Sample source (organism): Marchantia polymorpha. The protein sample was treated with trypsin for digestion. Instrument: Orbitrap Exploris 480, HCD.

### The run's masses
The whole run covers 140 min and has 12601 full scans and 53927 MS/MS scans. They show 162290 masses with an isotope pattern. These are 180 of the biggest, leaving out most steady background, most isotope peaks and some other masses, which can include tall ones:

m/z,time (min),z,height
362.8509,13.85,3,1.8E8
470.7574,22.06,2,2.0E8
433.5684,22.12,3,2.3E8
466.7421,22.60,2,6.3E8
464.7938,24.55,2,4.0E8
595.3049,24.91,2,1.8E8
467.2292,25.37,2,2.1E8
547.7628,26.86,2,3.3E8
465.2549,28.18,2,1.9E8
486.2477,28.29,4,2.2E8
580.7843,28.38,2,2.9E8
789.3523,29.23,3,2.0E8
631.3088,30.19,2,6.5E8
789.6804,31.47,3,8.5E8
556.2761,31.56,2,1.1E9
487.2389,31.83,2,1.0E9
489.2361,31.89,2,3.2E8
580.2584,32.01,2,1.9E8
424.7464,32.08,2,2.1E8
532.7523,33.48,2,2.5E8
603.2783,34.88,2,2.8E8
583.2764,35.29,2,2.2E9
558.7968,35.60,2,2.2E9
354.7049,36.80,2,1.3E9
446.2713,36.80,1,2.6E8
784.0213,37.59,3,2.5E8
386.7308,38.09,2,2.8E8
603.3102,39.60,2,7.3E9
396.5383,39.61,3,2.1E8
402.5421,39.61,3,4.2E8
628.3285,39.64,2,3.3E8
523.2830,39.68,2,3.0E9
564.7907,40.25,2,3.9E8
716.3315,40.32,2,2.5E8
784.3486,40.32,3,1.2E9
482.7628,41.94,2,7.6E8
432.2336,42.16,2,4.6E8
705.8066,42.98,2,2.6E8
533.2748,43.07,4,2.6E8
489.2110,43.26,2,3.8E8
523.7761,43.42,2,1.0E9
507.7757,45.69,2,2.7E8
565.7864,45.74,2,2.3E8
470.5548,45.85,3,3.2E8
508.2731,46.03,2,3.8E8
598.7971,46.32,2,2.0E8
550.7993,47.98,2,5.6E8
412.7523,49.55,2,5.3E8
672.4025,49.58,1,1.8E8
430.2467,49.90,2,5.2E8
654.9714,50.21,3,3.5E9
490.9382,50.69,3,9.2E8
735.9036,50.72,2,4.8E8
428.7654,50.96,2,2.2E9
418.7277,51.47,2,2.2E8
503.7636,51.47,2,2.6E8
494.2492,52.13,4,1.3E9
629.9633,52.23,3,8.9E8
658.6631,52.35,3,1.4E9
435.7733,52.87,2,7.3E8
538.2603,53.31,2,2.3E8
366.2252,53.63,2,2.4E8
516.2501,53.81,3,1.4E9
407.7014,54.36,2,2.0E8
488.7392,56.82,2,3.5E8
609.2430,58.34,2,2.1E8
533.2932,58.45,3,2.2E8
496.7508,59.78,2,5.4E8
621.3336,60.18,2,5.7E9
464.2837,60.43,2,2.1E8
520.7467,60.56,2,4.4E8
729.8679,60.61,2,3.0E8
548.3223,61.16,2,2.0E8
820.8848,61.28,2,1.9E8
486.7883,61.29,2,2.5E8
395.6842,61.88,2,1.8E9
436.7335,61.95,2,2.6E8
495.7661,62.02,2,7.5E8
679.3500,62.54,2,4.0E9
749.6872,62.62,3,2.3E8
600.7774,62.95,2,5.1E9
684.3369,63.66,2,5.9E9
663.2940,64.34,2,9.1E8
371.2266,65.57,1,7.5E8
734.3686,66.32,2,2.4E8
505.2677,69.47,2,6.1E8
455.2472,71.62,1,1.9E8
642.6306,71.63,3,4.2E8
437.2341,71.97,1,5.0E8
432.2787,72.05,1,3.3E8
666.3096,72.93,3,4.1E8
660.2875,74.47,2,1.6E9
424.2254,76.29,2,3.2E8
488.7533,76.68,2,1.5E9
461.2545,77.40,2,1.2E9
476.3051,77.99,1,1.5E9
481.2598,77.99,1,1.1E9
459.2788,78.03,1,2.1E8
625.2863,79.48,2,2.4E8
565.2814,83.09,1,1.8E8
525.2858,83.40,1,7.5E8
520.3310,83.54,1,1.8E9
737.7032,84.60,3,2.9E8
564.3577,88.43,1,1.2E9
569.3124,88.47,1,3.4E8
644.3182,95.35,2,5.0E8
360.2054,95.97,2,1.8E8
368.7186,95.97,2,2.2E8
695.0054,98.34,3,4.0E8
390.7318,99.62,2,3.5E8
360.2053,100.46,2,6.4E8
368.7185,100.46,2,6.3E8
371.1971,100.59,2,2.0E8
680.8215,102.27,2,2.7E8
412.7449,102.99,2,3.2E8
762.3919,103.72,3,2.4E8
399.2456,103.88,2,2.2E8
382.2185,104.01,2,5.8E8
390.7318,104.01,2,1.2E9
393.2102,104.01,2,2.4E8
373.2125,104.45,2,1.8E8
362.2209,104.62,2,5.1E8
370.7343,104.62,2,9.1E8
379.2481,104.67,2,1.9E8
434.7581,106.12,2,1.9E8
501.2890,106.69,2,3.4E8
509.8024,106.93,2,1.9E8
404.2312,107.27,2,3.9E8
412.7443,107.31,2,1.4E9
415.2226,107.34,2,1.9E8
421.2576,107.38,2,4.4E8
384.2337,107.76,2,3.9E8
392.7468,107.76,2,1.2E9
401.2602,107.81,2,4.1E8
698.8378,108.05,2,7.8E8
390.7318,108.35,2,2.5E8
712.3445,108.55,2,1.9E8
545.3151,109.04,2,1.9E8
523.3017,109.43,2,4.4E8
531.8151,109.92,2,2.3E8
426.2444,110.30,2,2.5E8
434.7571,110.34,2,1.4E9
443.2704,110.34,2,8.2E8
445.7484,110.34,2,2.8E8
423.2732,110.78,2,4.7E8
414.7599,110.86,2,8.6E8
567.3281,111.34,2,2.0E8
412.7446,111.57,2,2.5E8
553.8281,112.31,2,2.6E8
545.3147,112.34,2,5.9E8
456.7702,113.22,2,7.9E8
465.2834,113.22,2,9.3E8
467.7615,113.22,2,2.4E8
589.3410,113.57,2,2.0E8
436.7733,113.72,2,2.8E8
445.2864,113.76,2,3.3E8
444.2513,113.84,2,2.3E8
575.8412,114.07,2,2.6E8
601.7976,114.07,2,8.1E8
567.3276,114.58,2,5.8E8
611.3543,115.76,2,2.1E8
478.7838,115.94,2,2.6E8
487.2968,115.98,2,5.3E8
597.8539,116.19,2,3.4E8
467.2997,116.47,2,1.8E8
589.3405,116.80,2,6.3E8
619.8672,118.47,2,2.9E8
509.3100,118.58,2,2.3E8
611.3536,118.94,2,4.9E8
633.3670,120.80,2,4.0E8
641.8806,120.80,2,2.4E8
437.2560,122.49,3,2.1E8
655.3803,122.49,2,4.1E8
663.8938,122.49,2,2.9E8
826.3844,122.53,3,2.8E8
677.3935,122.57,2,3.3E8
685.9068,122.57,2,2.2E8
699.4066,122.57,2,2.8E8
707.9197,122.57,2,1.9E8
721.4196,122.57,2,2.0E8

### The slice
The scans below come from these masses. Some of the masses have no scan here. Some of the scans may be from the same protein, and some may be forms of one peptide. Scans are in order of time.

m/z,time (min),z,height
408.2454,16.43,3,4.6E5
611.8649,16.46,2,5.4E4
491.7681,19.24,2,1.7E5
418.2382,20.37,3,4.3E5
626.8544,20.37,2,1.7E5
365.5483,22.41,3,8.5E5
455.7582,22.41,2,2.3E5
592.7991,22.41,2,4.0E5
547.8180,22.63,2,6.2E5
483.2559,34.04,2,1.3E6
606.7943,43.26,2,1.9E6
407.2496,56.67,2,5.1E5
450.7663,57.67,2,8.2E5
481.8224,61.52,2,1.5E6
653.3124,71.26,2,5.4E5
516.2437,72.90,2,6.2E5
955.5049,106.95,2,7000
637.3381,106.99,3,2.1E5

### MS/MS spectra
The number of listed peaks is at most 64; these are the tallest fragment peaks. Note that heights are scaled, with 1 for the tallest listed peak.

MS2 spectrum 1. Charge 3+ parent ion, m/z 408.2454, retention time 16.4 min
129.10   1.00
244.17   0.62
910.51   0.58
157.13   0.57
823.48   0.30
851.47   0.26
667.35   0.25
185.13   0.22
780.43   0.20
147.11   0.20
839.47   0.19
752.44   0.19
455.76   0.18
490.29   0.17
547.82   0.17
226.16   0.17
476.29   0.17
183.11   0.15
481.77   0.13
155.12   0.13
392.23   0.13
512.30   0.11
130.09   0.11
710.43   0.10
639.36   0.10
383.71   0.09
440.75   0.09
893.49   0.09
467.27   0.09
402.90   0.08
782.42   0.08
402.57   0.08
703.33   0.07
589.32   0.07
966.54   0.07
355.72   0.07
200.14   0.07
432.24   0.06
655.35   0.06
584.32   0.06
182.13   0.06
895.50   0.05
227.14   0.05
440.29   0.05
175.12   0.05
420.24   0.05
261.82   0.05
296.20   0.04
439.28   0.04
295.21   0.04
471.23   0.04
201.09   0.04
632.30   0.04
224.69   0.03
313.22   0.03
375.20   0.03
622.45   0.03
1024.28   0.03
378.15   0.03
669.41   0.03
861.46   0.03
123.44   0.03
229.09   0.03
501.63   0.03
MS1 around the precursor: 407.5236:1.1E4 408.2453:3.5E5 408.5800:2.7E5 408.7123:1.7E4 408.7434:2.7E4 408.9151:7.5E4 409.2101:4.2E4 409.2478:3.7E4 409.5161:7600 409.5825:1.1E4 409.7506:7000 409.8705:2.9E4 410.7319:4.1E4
Potential peptides:
  KAIAENRPVPK 99%
Peaks accounted for: y1-H2O at 129.10 | y1-NH3 at 130.09 | y1 at 147.11 | int(AI-CO) at 157.13 | b2-H2O at 182.13 | b2-NH3 at 183.11 | int(AI) at 185.13 | b2 at 200.14 | int(AE) at 201.09 | y2-H2O at 226.16 | y2-NH3 at 227.14 | y2 at 244.17 | b3-H2O at 295.21 | b3-NH3 at 296.20 | b3 at 313.22 | y6++ at 355.72 | b7-NH3++ at 383.71 | b7++ at 392.23 | prec-NH3+++ at 402.57 | prec-NH3+++ M+1 at 402.90 | y7++ at 420.24 | b8-NH3++ at 432.24 | y4 at 440.29 | b8++ at 440.75 | y8++ at 455.76 | int(NRPV) at 467.27 | int(AENR) at 471.23 | b9-NH3++ at 481.77 | b9++ at 490.29 | y9++ at 512.30 | y10++ at 547.82 | y6 at 710.43 | y7 at 839.47 | y8-NH3 at 893.49 | y8 at 910.51

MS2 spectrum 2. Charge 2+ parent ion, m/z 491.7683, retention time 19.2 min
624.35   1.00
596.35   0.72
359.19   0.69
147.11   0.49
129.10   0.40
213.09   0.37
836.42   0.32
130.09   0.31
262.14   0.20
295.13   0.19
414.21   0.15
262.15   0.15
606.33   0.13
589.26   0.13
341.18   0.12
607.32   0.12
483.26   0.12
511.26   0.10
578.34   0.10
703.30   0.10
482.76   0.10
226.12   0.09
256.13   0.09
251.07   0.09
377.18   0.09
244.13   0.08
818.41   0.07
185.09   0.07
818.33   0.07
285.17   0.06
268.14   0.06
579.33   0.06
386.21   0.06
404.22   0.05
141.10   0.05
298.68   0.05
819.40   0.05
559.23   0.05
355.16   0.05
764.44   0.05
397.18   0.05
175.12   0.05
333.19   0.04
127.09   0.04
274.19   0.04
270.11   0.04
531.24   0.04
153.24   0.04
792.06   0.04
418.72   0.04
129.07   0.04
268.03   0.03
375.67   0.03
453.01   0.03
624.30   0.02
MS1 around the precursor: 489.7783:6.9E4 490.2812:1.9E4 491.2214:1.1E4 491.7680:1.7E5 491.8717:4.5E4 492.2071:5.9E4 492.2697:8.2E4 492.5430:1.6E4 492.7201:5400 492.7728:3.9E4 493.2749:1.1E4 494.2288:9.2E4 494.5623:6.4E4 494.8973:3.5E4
Potential peptides:
  QREPLPDK 99%
Peaks accounted for: y1-H2O at 129.10 | y1-NH3 at 130.09 | y1 at 147.11 | int(PD-CO) at 185.09 | int(PD) at 213.09 | y2-H2O at 244.13 | b4++ at 256.13 | y2 at 262.14 | b2-NH3 at 268.14 | b2 at 285.17 | y3-H2O at 341.18 | y3 at 359.19 | a3 at 386.21 | b3-NH3 at 397.18 | b3 at 414.21 | b7++ at 418.72 | prec-H2O++ at 482.76 | prec-NH3++ at 483.26 | b4 at 511.26 | a5 at 596.35 | b5-H2O at 606.33 | b5-NH3 at 607.32 | b5 at 624.35 | b7-H2O at 818.41 | b7-NH3 at 819.40 | b7 at 836.42

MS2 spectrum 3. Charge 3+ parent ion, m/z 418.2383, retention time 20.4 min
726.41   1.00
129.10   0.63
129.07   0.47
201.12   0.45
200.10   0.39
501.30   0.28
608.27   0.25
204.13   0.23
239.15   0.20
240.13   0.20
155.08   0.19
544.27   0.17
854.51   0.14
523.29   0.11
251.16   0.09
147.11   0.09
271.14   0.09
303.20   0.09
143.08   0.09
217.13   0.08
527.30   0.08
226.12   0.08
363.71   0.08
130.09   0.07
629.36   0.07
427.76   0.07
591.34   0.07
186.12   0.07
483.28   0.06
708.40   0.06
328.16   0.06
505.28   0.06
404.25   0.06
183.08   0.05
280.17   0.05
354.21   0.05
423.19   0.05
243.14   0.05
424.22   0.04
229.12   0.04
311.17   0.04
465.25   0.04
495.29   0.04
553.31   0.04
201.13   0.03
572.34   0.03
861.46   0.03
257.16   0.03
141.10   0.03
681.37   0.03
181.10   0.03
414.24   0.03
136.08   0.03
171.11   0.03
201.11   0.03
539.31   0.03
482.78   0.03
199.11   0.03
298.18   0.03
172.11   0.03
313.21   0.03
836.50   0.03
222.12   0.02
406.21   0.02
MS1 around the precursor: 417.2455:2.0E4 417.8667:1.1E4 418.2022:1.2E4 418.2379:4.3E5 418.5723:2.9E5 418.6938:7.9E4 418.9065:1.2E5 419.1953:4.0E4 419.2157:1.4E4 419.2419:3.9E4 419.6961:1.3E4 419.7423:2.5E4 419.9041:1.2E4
Potential peptides:
  AGAAQKPGAPTVGK 99%
Peaks accounted for: b2 at 129.07 | y1-H2O at 129.10 | y1-NH3 at 130.09 | int(AA) at 143.08 | y1 at 147.11 | int(PG) at 155.08 | int(PT-CO) at 171.11 | a3 at 172.11 | int(PT-H2O) at 181.10 | y2-H2O at 186.12 | int(PT) at 199.11 | b3 at 200.10 | int(TV) at 201.12 | y2 at 204.13 | int(PGA) at 226.12 | a4 at 243.14 | y5++ at 251.16 | int(QK) at 257.16 | b4 at 271.14 | int(PTV-H2O) at 280.17 | int(PTV) at 298.18 | y3 at 303.20 | int(GAAQ) at 328.16 | int(QKP) at 354.21 | y8++ at 363.71 | y4 at 404.25 | int(PGAPT) at 424.22 | y9++ at 427.76 | y10-H2O++ at 482.78 | y5 at 501.30 | int(PGAPTV) at 523.29 | y6 at 572.34 | y13++ at 591.34 | y7 at 629.36 | b8 at 681.37 | y8-H2O at 708.40 | y8 at 726.41 | y9-H2O at 836.50 | y9 at 854.51

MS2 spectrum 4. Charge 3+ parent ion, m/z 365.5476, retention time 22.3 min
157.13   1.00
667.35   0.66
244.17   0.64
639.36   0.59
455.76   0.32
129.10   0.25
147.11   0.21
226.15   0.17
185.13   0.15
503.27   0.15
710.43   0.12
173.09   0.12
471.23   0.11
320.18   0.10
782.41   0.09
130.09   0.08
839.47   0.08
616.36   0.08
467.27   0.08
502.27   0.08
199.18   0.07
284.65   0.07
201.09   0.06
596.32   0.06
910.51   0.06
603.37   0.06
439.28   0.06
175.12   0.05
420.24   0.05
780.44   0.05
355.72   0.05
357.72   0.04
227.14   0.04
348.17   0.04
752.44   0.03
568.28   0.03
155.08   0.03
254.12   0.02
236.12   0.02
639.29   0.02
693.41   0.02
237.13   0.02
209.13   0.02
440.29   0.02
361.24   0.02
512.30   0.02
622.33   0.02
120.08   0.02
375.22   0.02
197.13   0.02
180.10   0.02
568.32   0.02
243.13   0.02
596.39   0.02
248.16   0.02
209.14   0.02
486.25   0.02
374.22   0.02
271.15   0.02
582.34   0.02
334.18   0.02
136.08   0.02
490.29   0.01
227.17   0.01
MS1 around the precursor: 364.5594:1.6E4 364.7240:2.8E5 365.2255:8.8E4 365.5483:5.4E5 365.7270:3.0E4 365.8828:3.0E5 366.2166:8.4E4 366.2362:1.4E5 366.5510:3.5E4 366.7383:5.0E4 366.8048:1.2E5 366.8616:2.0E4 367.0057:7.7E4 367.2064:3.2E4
Against scan 1, this peptide measures about 128.09 Da lighter. Shared peaks include scan 1's y4, y6, y6++, y7, y7++, y8, y8++ and y9++. Moved by the same mass: scan 1's b3 to 185.13 (b2 here).
Potential peptides:
  AIAENRPVPK 99%
Peaks accounted for: y1-H2O at 129.10 | y1-NH3 at 130.09 | y1 at 147.11 | a2 at 157.13 | int(AE-CO) at 173.09 | b2 at 185.13 | int(PV) at 197.13 | int(AE) at 201.09 | y2-H2O at 226.15 | y2-NH3 at 227.14 | y2 at 244.17 | int(NR) at 271.15 | y6++ at 355.72 | y7++ at 420.24 | y4 at 440.29 | y8++ at 455.76 | int(NRPV) at 467.27 | int(AENR) at 471.23 | y9++ at 512.30 | y5 at 596.39 | y6-NH3 at 693.41 | y6 at 710.43 | y7 at 839.47 | y8 at 910.51

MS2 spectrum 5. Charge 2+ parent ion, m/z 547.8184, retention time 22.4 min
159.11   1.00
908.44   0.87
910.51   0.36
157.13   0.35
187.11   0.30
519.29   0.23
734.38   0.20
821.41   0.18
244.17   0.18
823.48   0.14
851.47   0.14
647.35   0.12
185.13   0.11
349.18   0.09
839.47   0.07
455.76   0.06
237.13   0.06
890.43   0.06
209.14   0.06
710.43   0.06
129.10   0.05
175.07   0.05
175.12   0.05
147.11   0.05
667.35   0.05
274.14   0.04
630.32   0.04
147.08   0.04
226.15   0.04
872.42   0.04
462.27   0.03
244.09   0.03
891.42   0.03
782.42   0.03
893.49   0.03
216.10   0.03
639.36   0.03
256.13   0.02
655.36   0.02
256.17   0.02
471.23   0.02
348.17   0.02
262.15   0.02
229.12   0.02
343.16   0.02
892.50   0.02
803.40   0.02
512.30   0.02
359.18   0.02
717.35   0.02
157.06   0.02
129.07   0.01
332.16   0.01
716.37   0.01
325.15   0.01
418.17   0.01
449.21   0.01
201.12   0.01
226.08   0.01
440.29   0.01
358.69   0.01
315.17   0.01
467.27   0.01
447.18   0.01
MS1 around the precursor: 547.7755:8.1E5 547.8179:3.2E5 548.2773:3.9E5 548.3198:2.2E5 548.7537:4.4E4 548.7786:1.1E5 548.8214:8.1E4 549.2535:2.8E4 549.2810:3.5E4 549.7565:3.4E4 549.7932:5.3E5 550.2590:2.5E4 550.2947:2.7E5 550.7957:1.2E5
The same neutral mass as scan 4, at another charge and at about the same time. Shared peaks include scan 4's y1, y2, y4, y6, y7, y8, y8++ and y9++.
Potential peptides:
  AIAENRPVPK 99%
Peaks accounted for: y1-H2O at 129.10 | y1 at 147.11 | a2 at 157.13 | b2 at 185.13 | y2-H2O at 226.15 | y2 at 244.17 | b3 at 256.17 | y4 at 440.29 | y8++ at 455.76 | int(NRPV) at 467.27 | int(AENR) at 471.23 | y9++ at 512.30 | b6 at 655.36 | y6 at 710.43 | a8 at 823.48 | y7 at 839.47 | b8 at 851.47 | y8-H2O at 892.50 | y8-NH3 at 893.49 | y8 at 910.51
Probable co-eluting peptide: SVSSSQGISSR, 2+, precursor 547.77. Ions: y1 at 175.12 | b2 at 187.11 | y2 at 262.15 | b3 at 274.14 | y3 at 349.18 | y4 at 462.27 | y5 at 519.29 | y6 at 647.35 | y7 at 734.38 | y8 at 821.41 | y9 at 908.44

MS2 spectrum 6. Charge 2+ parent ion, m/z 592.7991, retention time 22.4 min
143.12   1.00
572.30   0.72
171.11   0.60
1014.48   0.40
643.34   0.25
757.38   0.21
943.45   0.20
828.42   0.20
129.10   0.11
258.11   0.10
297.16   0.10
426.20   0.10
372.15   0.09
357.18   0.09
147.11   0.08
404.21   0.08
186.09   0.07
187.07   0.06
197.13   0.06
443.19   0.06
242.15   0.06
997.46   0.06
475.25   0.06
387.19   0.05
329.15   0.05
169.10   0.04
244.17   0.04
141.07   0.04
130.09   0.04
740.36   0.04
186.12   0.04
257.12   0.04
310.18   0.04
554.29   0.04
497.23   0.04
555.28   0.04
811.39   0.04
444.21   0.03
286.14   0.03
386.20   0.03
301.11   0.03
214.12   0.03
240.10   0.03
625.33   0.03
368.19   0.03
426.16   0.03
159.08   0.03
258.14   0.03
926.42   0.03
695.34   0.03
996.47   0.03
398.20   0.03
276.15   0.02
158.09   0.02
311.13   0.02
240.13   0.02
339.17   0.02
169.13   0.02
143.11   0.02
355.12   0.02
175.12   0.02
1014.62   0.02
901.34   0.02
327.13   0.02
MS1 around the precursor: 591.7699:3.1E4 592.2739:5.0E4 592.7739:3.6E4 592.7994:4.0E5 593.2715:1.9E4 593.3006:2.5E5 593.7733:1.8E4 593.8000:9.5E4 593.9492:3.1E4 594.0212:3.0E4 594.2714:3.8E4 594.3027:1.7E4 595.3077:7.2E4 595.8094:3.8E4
Potential peptides:
  AVADANAPAQEK 99%
Peaks accounted for: y1-H2O at 129.10 | y1-NH3 at 130.09 | a2 at 143.12 | y1 at 147.11 | int(AN-CO) at 158.09 | int(AD-CO) at 159.08 | int(AP) at 169.10 | b2 at 171.11 | int(AN) at 186.09 | int(AD) at 187.07 | int(QE-H2O) at 240.10 | int(APA) at 240.13 | b3 at 242.15 | int(ANA) at 257.12 | int(QE) at 258.11 | y2-H2O at 258.14 | y2 at 276.15 | int(VAD) at 286.14 | int(PAQ) at 297.16 | int(DAN) at 301.11 | int(AQE-H2O) at 311.13 | int(AQE) at 329.15 | b4-H2O at 339.17 | b4 at 357.18 | int(APAQ) at 368.19 | int(ADAN) at 372.15 | y3-H2O at 386.20 | y3-NH3 at 387.19 | y3 at 404.21 | int(PAQE) at 426.20 | y4 at 475.25 | y5-H2O at 554.29 | y5-NH3 at 555.28 | y5 at 572.30 | y6-H2O at 625.33 | y6 at 643.34 | y7-NH3 at 740.36 | y7 at 757.38 | y8-NH3 at 811.39 | y8 at 828.42 | y9-NH3 at 926.42 | y9 at 943.45 | y10-H2O at 996.47 | y10-NH3 at 997.46 | y10 at 1014.48

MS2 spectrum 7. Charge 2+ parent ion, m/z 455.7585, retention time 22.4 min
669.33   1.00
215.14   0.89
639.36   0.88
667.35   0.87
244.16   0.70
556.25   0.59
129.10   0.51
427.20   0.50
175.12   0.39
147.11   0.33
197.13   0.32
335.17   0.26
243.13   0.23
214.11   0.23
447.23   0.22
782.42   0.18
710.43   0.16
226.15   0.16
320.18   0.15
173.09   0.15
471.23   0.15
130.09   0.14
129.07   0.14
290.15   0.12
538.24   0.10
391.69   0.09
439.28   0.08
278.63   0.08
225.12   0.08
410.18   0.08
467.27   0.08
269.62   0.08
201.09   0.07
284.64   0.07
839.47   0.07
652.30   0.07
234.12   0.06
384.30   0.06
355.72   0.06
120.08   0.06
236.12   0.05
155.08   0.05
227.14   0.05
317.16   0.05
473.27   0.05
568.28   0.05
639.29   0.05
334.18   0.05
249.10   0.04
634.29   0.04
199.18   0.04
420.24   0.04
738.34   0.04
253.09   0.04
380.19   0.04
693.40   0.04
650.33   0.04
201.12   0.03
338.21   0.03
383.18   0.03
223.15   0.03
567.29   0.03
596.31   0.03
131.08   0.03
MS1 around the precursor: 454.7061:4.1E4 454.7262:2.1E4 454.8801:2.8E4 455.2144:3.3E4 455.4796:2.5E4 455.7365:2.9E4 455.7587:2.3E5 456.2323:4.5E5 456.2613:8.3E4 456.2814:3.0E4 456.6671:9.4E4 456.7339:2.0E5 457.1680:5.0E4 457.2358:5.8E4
Relative to scan 4, the neutral mass is about 184.12 Da lighter. The two peak together, so the shorter may have broken off the longer in the ion source. Recurring here: that scan's y1, y2, y6, y6++, y7 and y7++.
Potential peptides:
  AENRPVPK 99%
Peaks accounted for: y1-H2O at 129.10 | y1-NH3 at 130.09 | y1 at 147.11 | a2 at 173.09 | b2 at 201.09 | y2-H2O at 226.15 | y2-NH3 at 227.14 | b4++ at 236.12 | y2 at 244.16 | b5++ at 284.64 | b6++ at 334.18 | y6++ at 355.72 | y7++ at 420.24 | int(NRPV) at 467.27 | b4 at 471.23 | b5 at 568.28 | a6 at 639.36 | b6-NH3 at 650.33 | b6 at 667.35 | y6-NH3 at 693.40 | y6 at 710.43 | y7 at 839.47

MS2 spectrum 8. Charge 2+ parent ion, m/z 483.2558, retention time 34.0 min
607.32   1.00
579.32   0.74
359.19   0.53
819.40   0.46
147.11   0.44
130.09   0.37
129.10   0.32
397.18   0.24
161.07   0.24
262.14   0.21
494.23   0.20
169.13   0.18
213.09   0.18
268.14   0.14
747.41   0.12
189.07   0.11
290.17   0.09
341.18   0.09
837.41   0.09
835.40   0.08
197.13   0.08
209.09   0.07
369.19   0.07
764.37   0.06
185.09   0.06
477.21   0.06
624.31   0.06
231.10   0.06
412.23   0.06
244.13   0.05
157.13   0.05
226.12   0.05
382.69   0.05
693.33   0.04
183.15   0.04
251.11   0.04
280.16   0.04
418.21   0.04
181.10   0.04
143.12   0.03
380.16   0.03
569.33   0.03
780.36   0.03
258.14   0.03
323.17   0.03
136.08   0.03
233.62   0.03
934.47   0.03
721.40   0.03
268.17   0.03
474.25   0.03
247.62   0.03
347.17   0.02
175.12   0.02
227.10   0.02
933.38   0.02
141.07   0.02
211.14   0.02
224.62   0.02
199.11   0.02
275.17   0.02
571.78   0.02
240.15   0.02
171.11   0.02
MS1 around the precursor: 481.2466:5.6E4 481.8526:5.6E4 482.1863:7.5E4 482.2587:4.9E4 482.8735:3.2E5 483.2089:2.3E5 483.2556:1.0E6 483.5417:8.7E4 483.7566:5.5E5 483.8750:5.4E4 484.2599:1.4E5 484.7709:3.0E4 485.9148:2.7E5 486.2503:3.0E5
Relative to scan 2, this peptide measures about 17.02 Da lighter. Recurring here: scan 2's y1, y2 and y3. Moved by the same mass, divided by the ion's charge: that scan's b2 to 268.14, b3 to 397.18, b4 to 494.23, b4++ to 247.62, b5 to 607.32.
Potential peptides:
  (pyro)-QREPLPDK 99%
Peaks accounted for: y1-H2O at 129.10 | y1-NH3 at 130.09 | y1 at 147.11 | int(PL-CO) at 183.15 | int(PD-CO) at 185.09 | int(EP-CO) at 199.11 | int(EP-H2O) at 209.09 | int(PL) at 211.14 | int(PD) at 213.09 | int(EP) at 227.10 | a2 at 240.15 | y2-H2O at 244.13 | b4++ at 247.62 | b2-NH3 at 251.11 | y2 at 262.14 | b2 at 268.14 | y3-H2O at 341.18 | y3 at 359.19 | a3 at 369.19 | b3-NH3 at 380.16 | b3 at 397.18 | prec-H2O++ at 474.25 | b4-NH3 at 477.21 | b4 at 494.23 | y5 at 569.33 | a5 at 579.32 | b5 at 607.32 | b7 at 819.40

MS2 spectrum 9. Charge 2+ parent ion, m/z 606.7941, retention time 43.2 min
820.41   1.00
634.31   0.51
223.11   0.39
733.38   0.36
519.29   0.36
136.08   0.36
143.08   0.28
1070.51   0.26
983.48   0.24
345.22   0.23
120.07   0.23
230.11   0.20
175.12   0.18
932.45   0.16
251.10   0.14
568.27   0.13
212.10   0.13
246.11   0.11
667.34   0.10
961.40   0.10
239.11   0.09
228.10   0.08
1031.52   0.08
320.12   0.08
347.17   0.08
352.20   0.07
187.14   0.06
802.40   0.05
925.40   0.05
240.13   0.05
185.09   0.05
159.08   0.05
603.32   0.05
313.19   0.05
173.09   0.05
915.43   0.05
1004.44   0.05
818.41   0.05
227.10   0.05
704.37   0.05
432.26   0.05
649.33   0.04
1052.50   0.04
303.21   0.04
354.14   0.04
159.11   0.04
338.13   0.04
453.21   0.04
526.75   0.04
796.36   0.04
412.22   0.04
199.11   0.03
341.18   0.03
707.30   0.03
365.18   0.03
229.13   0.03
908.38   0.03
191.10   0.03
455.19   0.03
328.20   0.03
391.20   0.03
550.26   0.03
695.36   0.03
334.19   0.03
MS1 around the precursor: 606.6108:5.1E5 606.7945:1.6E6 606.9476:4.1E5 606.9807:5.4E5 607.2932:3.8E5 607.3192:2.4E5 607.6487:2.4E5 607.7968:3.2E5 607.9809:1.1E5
Potential peptides:
  AASYSVDSSAVR 99%
Peaks accounted for: immonium Y at 136.08 | b2 at 143.08 | int(AS) at 159.08 | y1 at 175.12 | b3-H2O at 212.10 | int(SY-CO) at 223.11 | int(SSA-H2O) at 228.10 | b3 at 230.11 | int(SSA) at 246.11 | int(SY) at 251.10 | int(SYS-H2O) at 320.12 | y3-NH3 at 328.20 | int(SYS) at 338.13 | y3 at 345.22 | y4 at 432.26 | y5 at 519.29 | y10-H2O++ at 526.75 | y6 at 634.31 | y7 at 733.38 | y8-H2O at 802.40 | y8 at 820.41 | y9 at 983.48 | y10-H2O at 1052.50 | y10 at 1070.51

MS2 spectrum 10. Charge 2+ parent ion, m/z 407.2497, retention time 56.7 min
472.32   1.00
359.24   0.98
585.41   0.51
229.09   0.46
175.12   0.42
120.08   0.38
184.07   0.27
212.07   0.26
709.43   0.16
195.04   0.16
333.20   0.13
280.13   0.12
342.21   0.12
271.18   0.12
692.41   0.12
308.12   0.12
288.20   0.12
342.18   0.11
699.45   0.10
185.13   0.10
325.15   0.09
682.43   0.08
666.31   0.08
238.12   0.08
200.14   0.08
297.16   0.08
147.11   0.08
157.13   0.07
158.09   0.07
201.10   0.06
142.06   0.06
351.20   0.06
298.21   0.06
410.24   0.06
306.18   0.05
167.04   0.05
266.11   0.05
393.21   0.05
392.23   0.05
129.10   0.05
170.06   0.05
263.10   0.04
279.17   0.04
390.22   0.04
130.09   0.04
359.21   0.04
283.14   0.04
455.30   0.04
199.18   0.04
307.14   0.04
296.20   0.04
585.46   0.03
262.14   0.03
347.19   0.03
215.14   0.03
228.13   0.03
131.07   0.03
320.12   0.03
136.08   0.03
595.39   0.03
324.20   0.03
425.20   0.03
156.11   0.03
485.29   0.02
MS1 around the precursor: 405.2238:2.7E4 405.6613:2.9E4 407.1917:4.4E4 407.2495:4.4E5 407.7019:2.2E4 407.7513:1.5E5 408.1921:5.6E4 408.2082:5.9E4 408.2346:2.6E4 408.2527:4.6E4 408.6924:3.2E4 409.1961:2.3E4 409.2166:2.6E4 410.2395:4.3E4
Potential peptides:
  NNLIALR 99%
Peaks accounted for: int(IA-CO) at 157.13 | y1-NH3 at 158.09 | y1 at 175.12 | int(IA) at 185.13 | int(NL-CO) at 200.14 | a2 at 201.10 | b2-NH3 at 212.07 | int(NL) at 228.13 | b2 at 229.09 | y2-NH3 at 271.18 | y2 at 288.20 | int(LIA) at 298.21 | b3-NH3 at 325.15 | b3 at 342.18 | y3-NH3 at 342.21 | y3 at 359.24 | y4-NH3 at 455.30 | y4 at 472.32 | y5 at 585.41 | y6-NH3 at 682.43 | y6 at 699.45

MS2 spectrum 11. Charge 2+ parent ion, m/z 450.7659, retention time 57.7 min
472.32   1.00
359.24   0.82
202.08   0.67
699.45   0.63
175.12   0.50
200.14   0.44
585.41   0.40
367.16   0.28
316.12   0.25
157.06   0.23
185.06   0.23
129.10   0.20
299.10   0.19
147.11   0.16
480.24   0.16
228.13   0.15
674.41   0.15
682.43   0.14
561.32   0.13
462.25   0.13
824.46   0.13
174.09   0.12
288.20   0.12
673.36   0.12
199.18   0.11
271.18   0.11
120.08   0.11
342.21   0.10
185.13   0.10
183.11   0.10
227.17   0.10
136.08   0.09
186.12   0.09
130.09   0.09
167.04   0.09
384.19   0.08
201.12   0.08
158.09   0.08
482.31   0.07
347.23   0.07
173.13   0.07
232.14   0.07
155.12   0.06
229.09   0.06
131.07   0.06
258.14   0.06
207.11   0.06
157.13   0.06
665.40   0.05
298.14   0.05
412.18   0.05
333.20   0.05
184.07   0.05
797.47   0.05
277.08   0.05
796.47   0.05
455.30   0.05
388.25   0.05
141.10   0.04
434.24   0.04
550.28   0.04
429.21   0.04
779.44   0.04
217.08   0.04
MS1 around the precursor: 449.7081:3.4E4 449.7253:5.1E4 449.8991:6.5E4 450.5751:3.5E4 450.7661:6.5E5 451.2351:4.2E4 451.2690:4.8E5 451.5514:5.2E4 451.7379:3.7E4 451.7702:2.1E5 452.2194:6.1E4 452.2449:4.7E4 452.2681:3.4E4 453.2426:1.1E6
Relative to scan 10, this peptide measures about 87.03 Da heavier. The peaks in common include scan 10's y1, y2, y3, y4, y5 and y6. Shifted by that mass: that scan's b2 to 316.12 (b3 here), b3 to 429.21 (b4 here).
Potential peptides:
  SNNLIALR 99%
Peaks accounted for: int(IA-CO) at 157.13 | y1-NH3 at 158.09 | a2 at 174.09 | y1 at 175.12 | b2-H2O at 184.07 | b2-NH3 at 185.06 | int(IA) at 185.13 | int(LI-CO) at 199.18 | int(NL-CO) at 200.14 | b2 at 202.08 | int(LI) at 227.17 | int(NL) at 228.13 | int(NN) at 229.09 | y2-NH3 at 271.18 | y2 at 288.20 | b3-NH3 at 299.10 | b3 at 316.12 | y3-NH3 at 342.21 | y3 at 359.24 | b4-NH3 at 412.18 | b4 at 429.21 | y4-NH3 at 455.30 | y4 at 472.32 | y5 at 585.41 | y6-NH3 at 682.43 | y6 at 699.45 | y7-NH3 at 796.47 | y7-NH3 M+1 at 797.47

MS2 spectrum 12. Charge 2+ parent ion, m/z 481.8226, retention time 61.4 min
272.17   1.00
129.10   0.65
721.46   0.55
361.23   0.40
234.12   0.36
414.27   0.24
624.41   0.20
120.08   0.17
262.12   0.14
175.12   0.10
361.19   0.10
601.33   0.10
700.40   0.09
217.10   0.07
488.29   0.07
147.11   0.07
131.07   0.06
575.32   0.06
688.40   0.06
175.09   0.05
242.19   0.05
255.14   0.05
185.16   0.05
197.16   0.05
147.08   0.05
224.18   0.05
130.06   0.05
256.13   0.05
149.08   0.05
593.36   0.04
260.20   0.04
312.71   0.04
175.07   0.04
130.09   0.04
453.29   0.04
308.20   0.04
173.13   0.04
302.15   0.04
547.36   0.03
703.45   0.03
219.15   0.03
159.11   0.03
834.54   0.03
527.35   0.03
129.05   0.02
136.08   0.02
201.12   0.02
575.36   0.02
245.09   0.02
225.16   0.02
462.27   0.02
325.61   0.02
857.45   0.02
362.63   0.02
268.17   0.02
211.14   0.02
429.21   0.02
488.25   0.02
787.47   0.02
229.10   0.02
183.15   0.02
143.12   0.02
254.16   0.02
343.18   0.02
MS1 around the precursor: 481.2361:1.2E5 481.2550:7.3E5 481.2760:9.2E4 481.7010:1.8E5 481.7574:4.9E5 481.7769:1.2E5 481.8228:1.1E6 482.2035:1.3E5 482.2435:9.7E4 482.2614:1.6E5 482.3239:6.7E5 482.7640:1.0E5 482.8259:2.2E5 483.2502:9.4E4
Potential peptides:
  KLPPLPGLK 99%
Peaks accounted for: y1-H2O at 129.10 | y1-NH3 at 130.09 | y1 at 147.11 | b2-H2O at 224.18 | b2-NH3 at 225.16 | b2 at 242.19 | y2 at 260.20 | int(LPG) at 268.17 | int(LPP) at 308.20 | y6++ at 312.71 | y7++ at 361.23 | y4 at 414.27 | int(PPLPG) at 462.27 | y5 at 527.35 | y6 at 624.41 | b7 at 703.45 | y7 at 721.46 | y8 at 834.54
Probable co-eluting peptide: NFVITDPR, 2+, precursor 481.26. Ions: y1 at 175.12 | b2 at 262.12 | y2 at 272.17 | b3 at 361.19 | y4 at 488.25 | b5 at 575.32 | y5 at 601.33 | y6 at 700.40

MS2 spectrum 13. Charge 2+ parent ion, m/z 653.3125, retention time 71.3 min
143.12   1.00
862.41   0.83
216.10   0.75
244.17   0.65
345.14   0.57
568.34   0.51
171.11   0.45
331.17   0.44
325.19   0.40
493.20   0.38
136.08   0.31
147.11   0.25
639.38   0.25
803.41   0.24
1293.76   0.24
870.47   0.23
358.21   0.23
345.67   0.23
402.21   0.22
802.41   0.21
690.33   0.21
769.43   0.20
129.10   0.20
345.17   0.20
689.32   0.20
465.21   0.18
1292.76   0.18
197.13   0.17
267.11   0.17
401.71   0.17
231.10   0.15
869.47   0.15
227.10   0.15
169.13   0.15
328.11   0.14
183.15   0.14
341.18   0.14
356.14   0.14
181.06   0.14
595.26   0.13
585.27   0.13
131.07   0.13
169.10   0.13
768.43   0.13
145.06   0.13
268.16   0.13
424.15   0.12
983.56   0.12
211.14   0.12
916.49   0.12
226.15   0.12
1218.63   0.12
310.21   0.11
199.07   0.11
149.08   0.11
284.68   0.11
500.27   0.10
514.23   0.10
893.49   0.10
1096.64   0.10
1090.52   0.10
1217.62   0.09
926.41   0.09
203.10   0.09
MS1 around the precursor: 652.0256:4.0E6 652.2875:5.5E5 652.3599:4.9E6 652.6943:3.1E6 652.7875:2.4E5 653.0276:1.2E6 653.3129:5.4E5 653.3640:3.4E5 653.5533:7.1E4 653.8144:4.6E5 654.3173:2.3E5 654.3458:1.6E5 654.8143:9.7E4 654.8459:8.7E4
Potential peptides:
  SQEVPAVMDAMK 90%
Peaks accounted for: y1-H2O at 129.10 | y1 at 147.11 | b2-NH3 at 199.07 | b2 at 216.10 | b3-NH3 at 328.11 | b3 at 345.14 | int(PAVMD) at 514.23 | int(PAVMDA) at 585.27 | y5 at 595.26 | y8 at 862.41 | y10 at 1090.52
Probable co-eluting peptide: VAPEEHPVLLTEAPLNPK, 3+, precursor 652.03. Ions: b2 at 171.11 | y2 at 244.17 | b3 at 268.16 | y3 at 358.21 | y5 at 568.34 | y6 at 639.38 | y7 at 768.43 | y8 at 869.47

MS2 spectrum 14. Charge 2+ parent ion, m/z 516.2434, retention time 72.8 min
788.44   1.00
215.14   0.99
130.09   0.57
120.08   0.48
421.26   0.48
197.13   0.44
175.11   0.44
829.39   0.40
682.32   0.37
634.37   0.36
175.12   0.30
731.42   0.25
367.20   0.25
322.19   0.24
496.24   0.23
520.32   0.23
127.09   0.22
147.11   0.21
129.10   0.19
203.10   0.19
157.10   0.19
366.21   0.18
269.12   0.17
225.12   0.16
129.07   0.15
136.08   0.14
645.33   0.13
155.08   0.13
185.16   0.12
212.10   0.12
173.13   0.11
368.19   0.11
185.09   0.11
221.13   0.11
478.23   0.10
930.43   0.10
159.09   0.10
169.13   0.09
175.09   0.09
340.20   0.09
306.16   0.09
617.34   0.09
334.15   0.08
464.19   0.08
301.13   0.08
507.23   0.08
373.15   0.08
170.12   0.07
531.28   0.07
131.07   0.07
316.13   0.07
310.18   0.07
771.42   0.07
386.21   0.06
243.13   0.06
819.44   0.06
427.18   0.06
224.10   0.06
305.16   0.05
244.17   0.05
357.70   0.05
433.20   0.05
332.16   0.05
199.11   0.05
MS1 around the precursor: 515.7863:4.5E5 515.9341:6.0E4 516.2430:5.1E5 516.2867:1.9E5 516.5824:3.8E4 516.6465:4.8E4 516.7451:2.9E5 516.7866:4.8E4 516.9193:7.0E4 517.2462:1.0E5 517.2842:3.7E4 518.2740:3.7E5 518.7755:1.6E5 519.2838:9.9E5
Potential peptides:
  TTFWEGYK 99%
Peaks accounted for: immonium F at 120.08 | y1-H2O at 129.10 | y1-NH3 at 130.09 | immonium Y at 136.08 | y1 at 147.11 | immonium W at 159.09 | a2 at 175.11 | b2-H2O at 185.09 | b2 at 203.10 | y2 at 310.18 | b3-H2O at 332.16 | y3 at 367.20 | int(WEG) at 373.15 | y4-H2O at 478.23 | y4 at 496.24 | prec-H2O++ at 507.23 | y5 at 682.32 | y6 at 829.39 | y7 at 930.43

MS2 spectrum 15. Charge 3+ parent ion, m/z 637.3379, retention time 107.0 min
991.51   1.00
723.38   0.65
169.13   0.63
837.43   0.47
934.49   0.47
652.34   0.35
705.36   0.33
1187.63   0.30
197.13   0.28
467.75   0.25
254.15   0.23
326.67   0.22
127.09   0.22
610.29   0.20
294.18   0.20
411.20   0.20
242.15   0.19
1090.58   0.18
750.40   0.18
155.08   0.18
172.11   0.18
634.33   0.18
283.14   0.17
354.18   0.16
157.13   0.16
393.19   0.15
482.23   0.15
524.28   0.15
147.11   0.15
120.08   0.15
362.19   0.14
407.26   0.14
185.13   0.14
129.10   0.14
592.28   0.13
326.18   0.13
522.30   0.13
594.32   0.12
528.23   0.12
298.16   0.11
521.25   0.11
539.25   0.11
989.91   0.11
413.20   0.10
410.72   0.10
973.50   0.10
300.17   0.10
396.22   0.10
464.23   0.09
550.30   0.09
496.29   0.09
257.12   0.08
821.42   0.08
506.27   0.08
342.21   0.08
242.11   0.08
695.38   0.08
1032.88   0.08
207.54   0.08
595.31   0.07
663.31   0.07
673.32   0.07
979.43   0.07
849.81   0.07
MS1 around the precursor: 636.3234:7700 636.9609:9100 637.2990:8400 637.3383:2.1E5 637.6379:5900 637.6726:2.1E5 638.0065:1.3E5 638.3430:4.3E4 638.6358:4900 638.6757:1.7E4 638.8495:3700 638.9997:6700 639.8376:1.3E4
Potential peptides:
  IAGAGPGAGAPVGPSLDDLFK 99%
Peaks accounted for: immonium F at 120.08 | int(GP-CO) at 127.09 | y1-H2O at 129.10 | y1 at 147.11 | int(GP) at 155.08 | a2 at 157.13 | int(PV-CO) at 169.13 | b2 at 185.13 | int(PV) at 197.13 | int(GPS) at 242.11 | b3 at 242.15 | int(PVG) at 254.15 | int(AGAG) at 257.12 | int(GAGP) at 283.14 | y2 at 294.18 | int(PGAGA) at 354.18 | y3 at 407.26 | int(PSLD) at 413.20 | y8++ at 467.75 | a7 at 496.29 | b7-H2O at 506.27 | y4 at 522.30 | b7 at 524.28 | int(PSLDD) at 528.23 | y11++ at 594.32 | b8 at 595.31 | b9-H2O at 634.33 | b9 at 652.34 | a10 at 695.38 | b10-H2O at 705.36 | b10 at 723.38 | y6 at 750.40 | y7 at 837.43 | y8 at 934.49 | y9-H2O at 973.50 | y9 at 991.51 | y10 at 1090.58 | y11 at 1187.63

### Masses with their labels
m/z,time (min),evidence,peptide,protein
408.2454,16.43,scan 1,KAIAENRPVPK,Glycosyltransferase (A0A176VVU5)
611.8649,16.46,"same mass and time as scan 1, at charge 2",KAIAENRPVPK,Glycosyltransferase (A0A176VVU5)
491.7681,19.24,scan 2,QREPLPDK,Protein MOR1 (A0A176VEP1)
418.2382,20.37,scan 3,AGAAQKPGAPTVGK,Protein MOR1 (A0A176VEP1)
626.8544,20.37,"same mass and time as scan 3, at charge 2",AGAAQKPGAPTVGK,Protein MOR1 (A0A176VEP1)
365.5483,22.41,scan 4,AIAENRPVPK,Glycosyltransferase (A0A176VVU5)
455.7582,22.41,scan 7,AENRPVPK,Glycosyltransferase (A0A176VVU5)
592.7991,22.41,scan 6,AVADANAPAQEK,Protein MOR1 (A0A176VEP1)
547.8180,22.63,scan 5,AIAENRPVPK,Glycosyltransferase (A0A176VVU5)
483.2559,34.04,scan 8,(pyro)-QREPLPDK,Protein MOR1 (A0A176VEP1)
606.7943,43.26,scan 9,AASYSVDSSAVR,Protein MOR1 (A0A176VEP1)
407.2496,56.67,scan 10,NNLIALR,Signal recognition particle subunit SRP72 (A0AAF6AWB6)
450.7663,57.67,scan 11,SNNLIALR,Signal recognition particle subunit SRP72 (A0AAF6AWB6)
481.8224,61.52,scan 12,KLPPLPGLK,Signal recognition particle subunit SRP72 (A0AAF6AWB6)
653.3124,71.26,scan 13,SQEVPAVMDAMK,Signal recognition particle subunit SRP72 (A0AAF6AWB6)
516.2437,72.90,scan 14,TTFWEGYK,Protein MOR1 (A0A176VEP1)
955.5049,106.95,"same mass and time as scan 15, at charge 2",IAGAGPGAGAPVGPSLDDLFK,Signal recognition particle subunit SRP72 (A0AAF6AWB6)
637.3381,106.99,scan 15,IAGAGPGAGAPVGPSLDDLFK,Signal recognition particle subunit SRP72 (A0AAF6AWB6)

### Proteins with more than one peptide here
- Scans 1, 4, 5 and 7: 3 peptides of Glycosyltransferase (AXG93_2415s1120, A0A176VVU5). These scans cover residues 238-248 of its 483 residues.
- Scans 2, 3, 6, 8, 9 and 14: 5 peptides of Protein MOR1 (AXG93_4273s1120, A0A176VEP1). These scans cover residues 245-256, 471-478, 1277-1290, 2072-2083 and 2165-2172 of its 2195 residues.
- Scans 10, 11, 12, 13 and 15: 5 peptides of Signal recognition particle subunit SRP72 (Mp_3g01460, A0AAF6AWB6). These scans cover residues 38-58, 198-209, 306-313 and 558-566 of its 710 residues.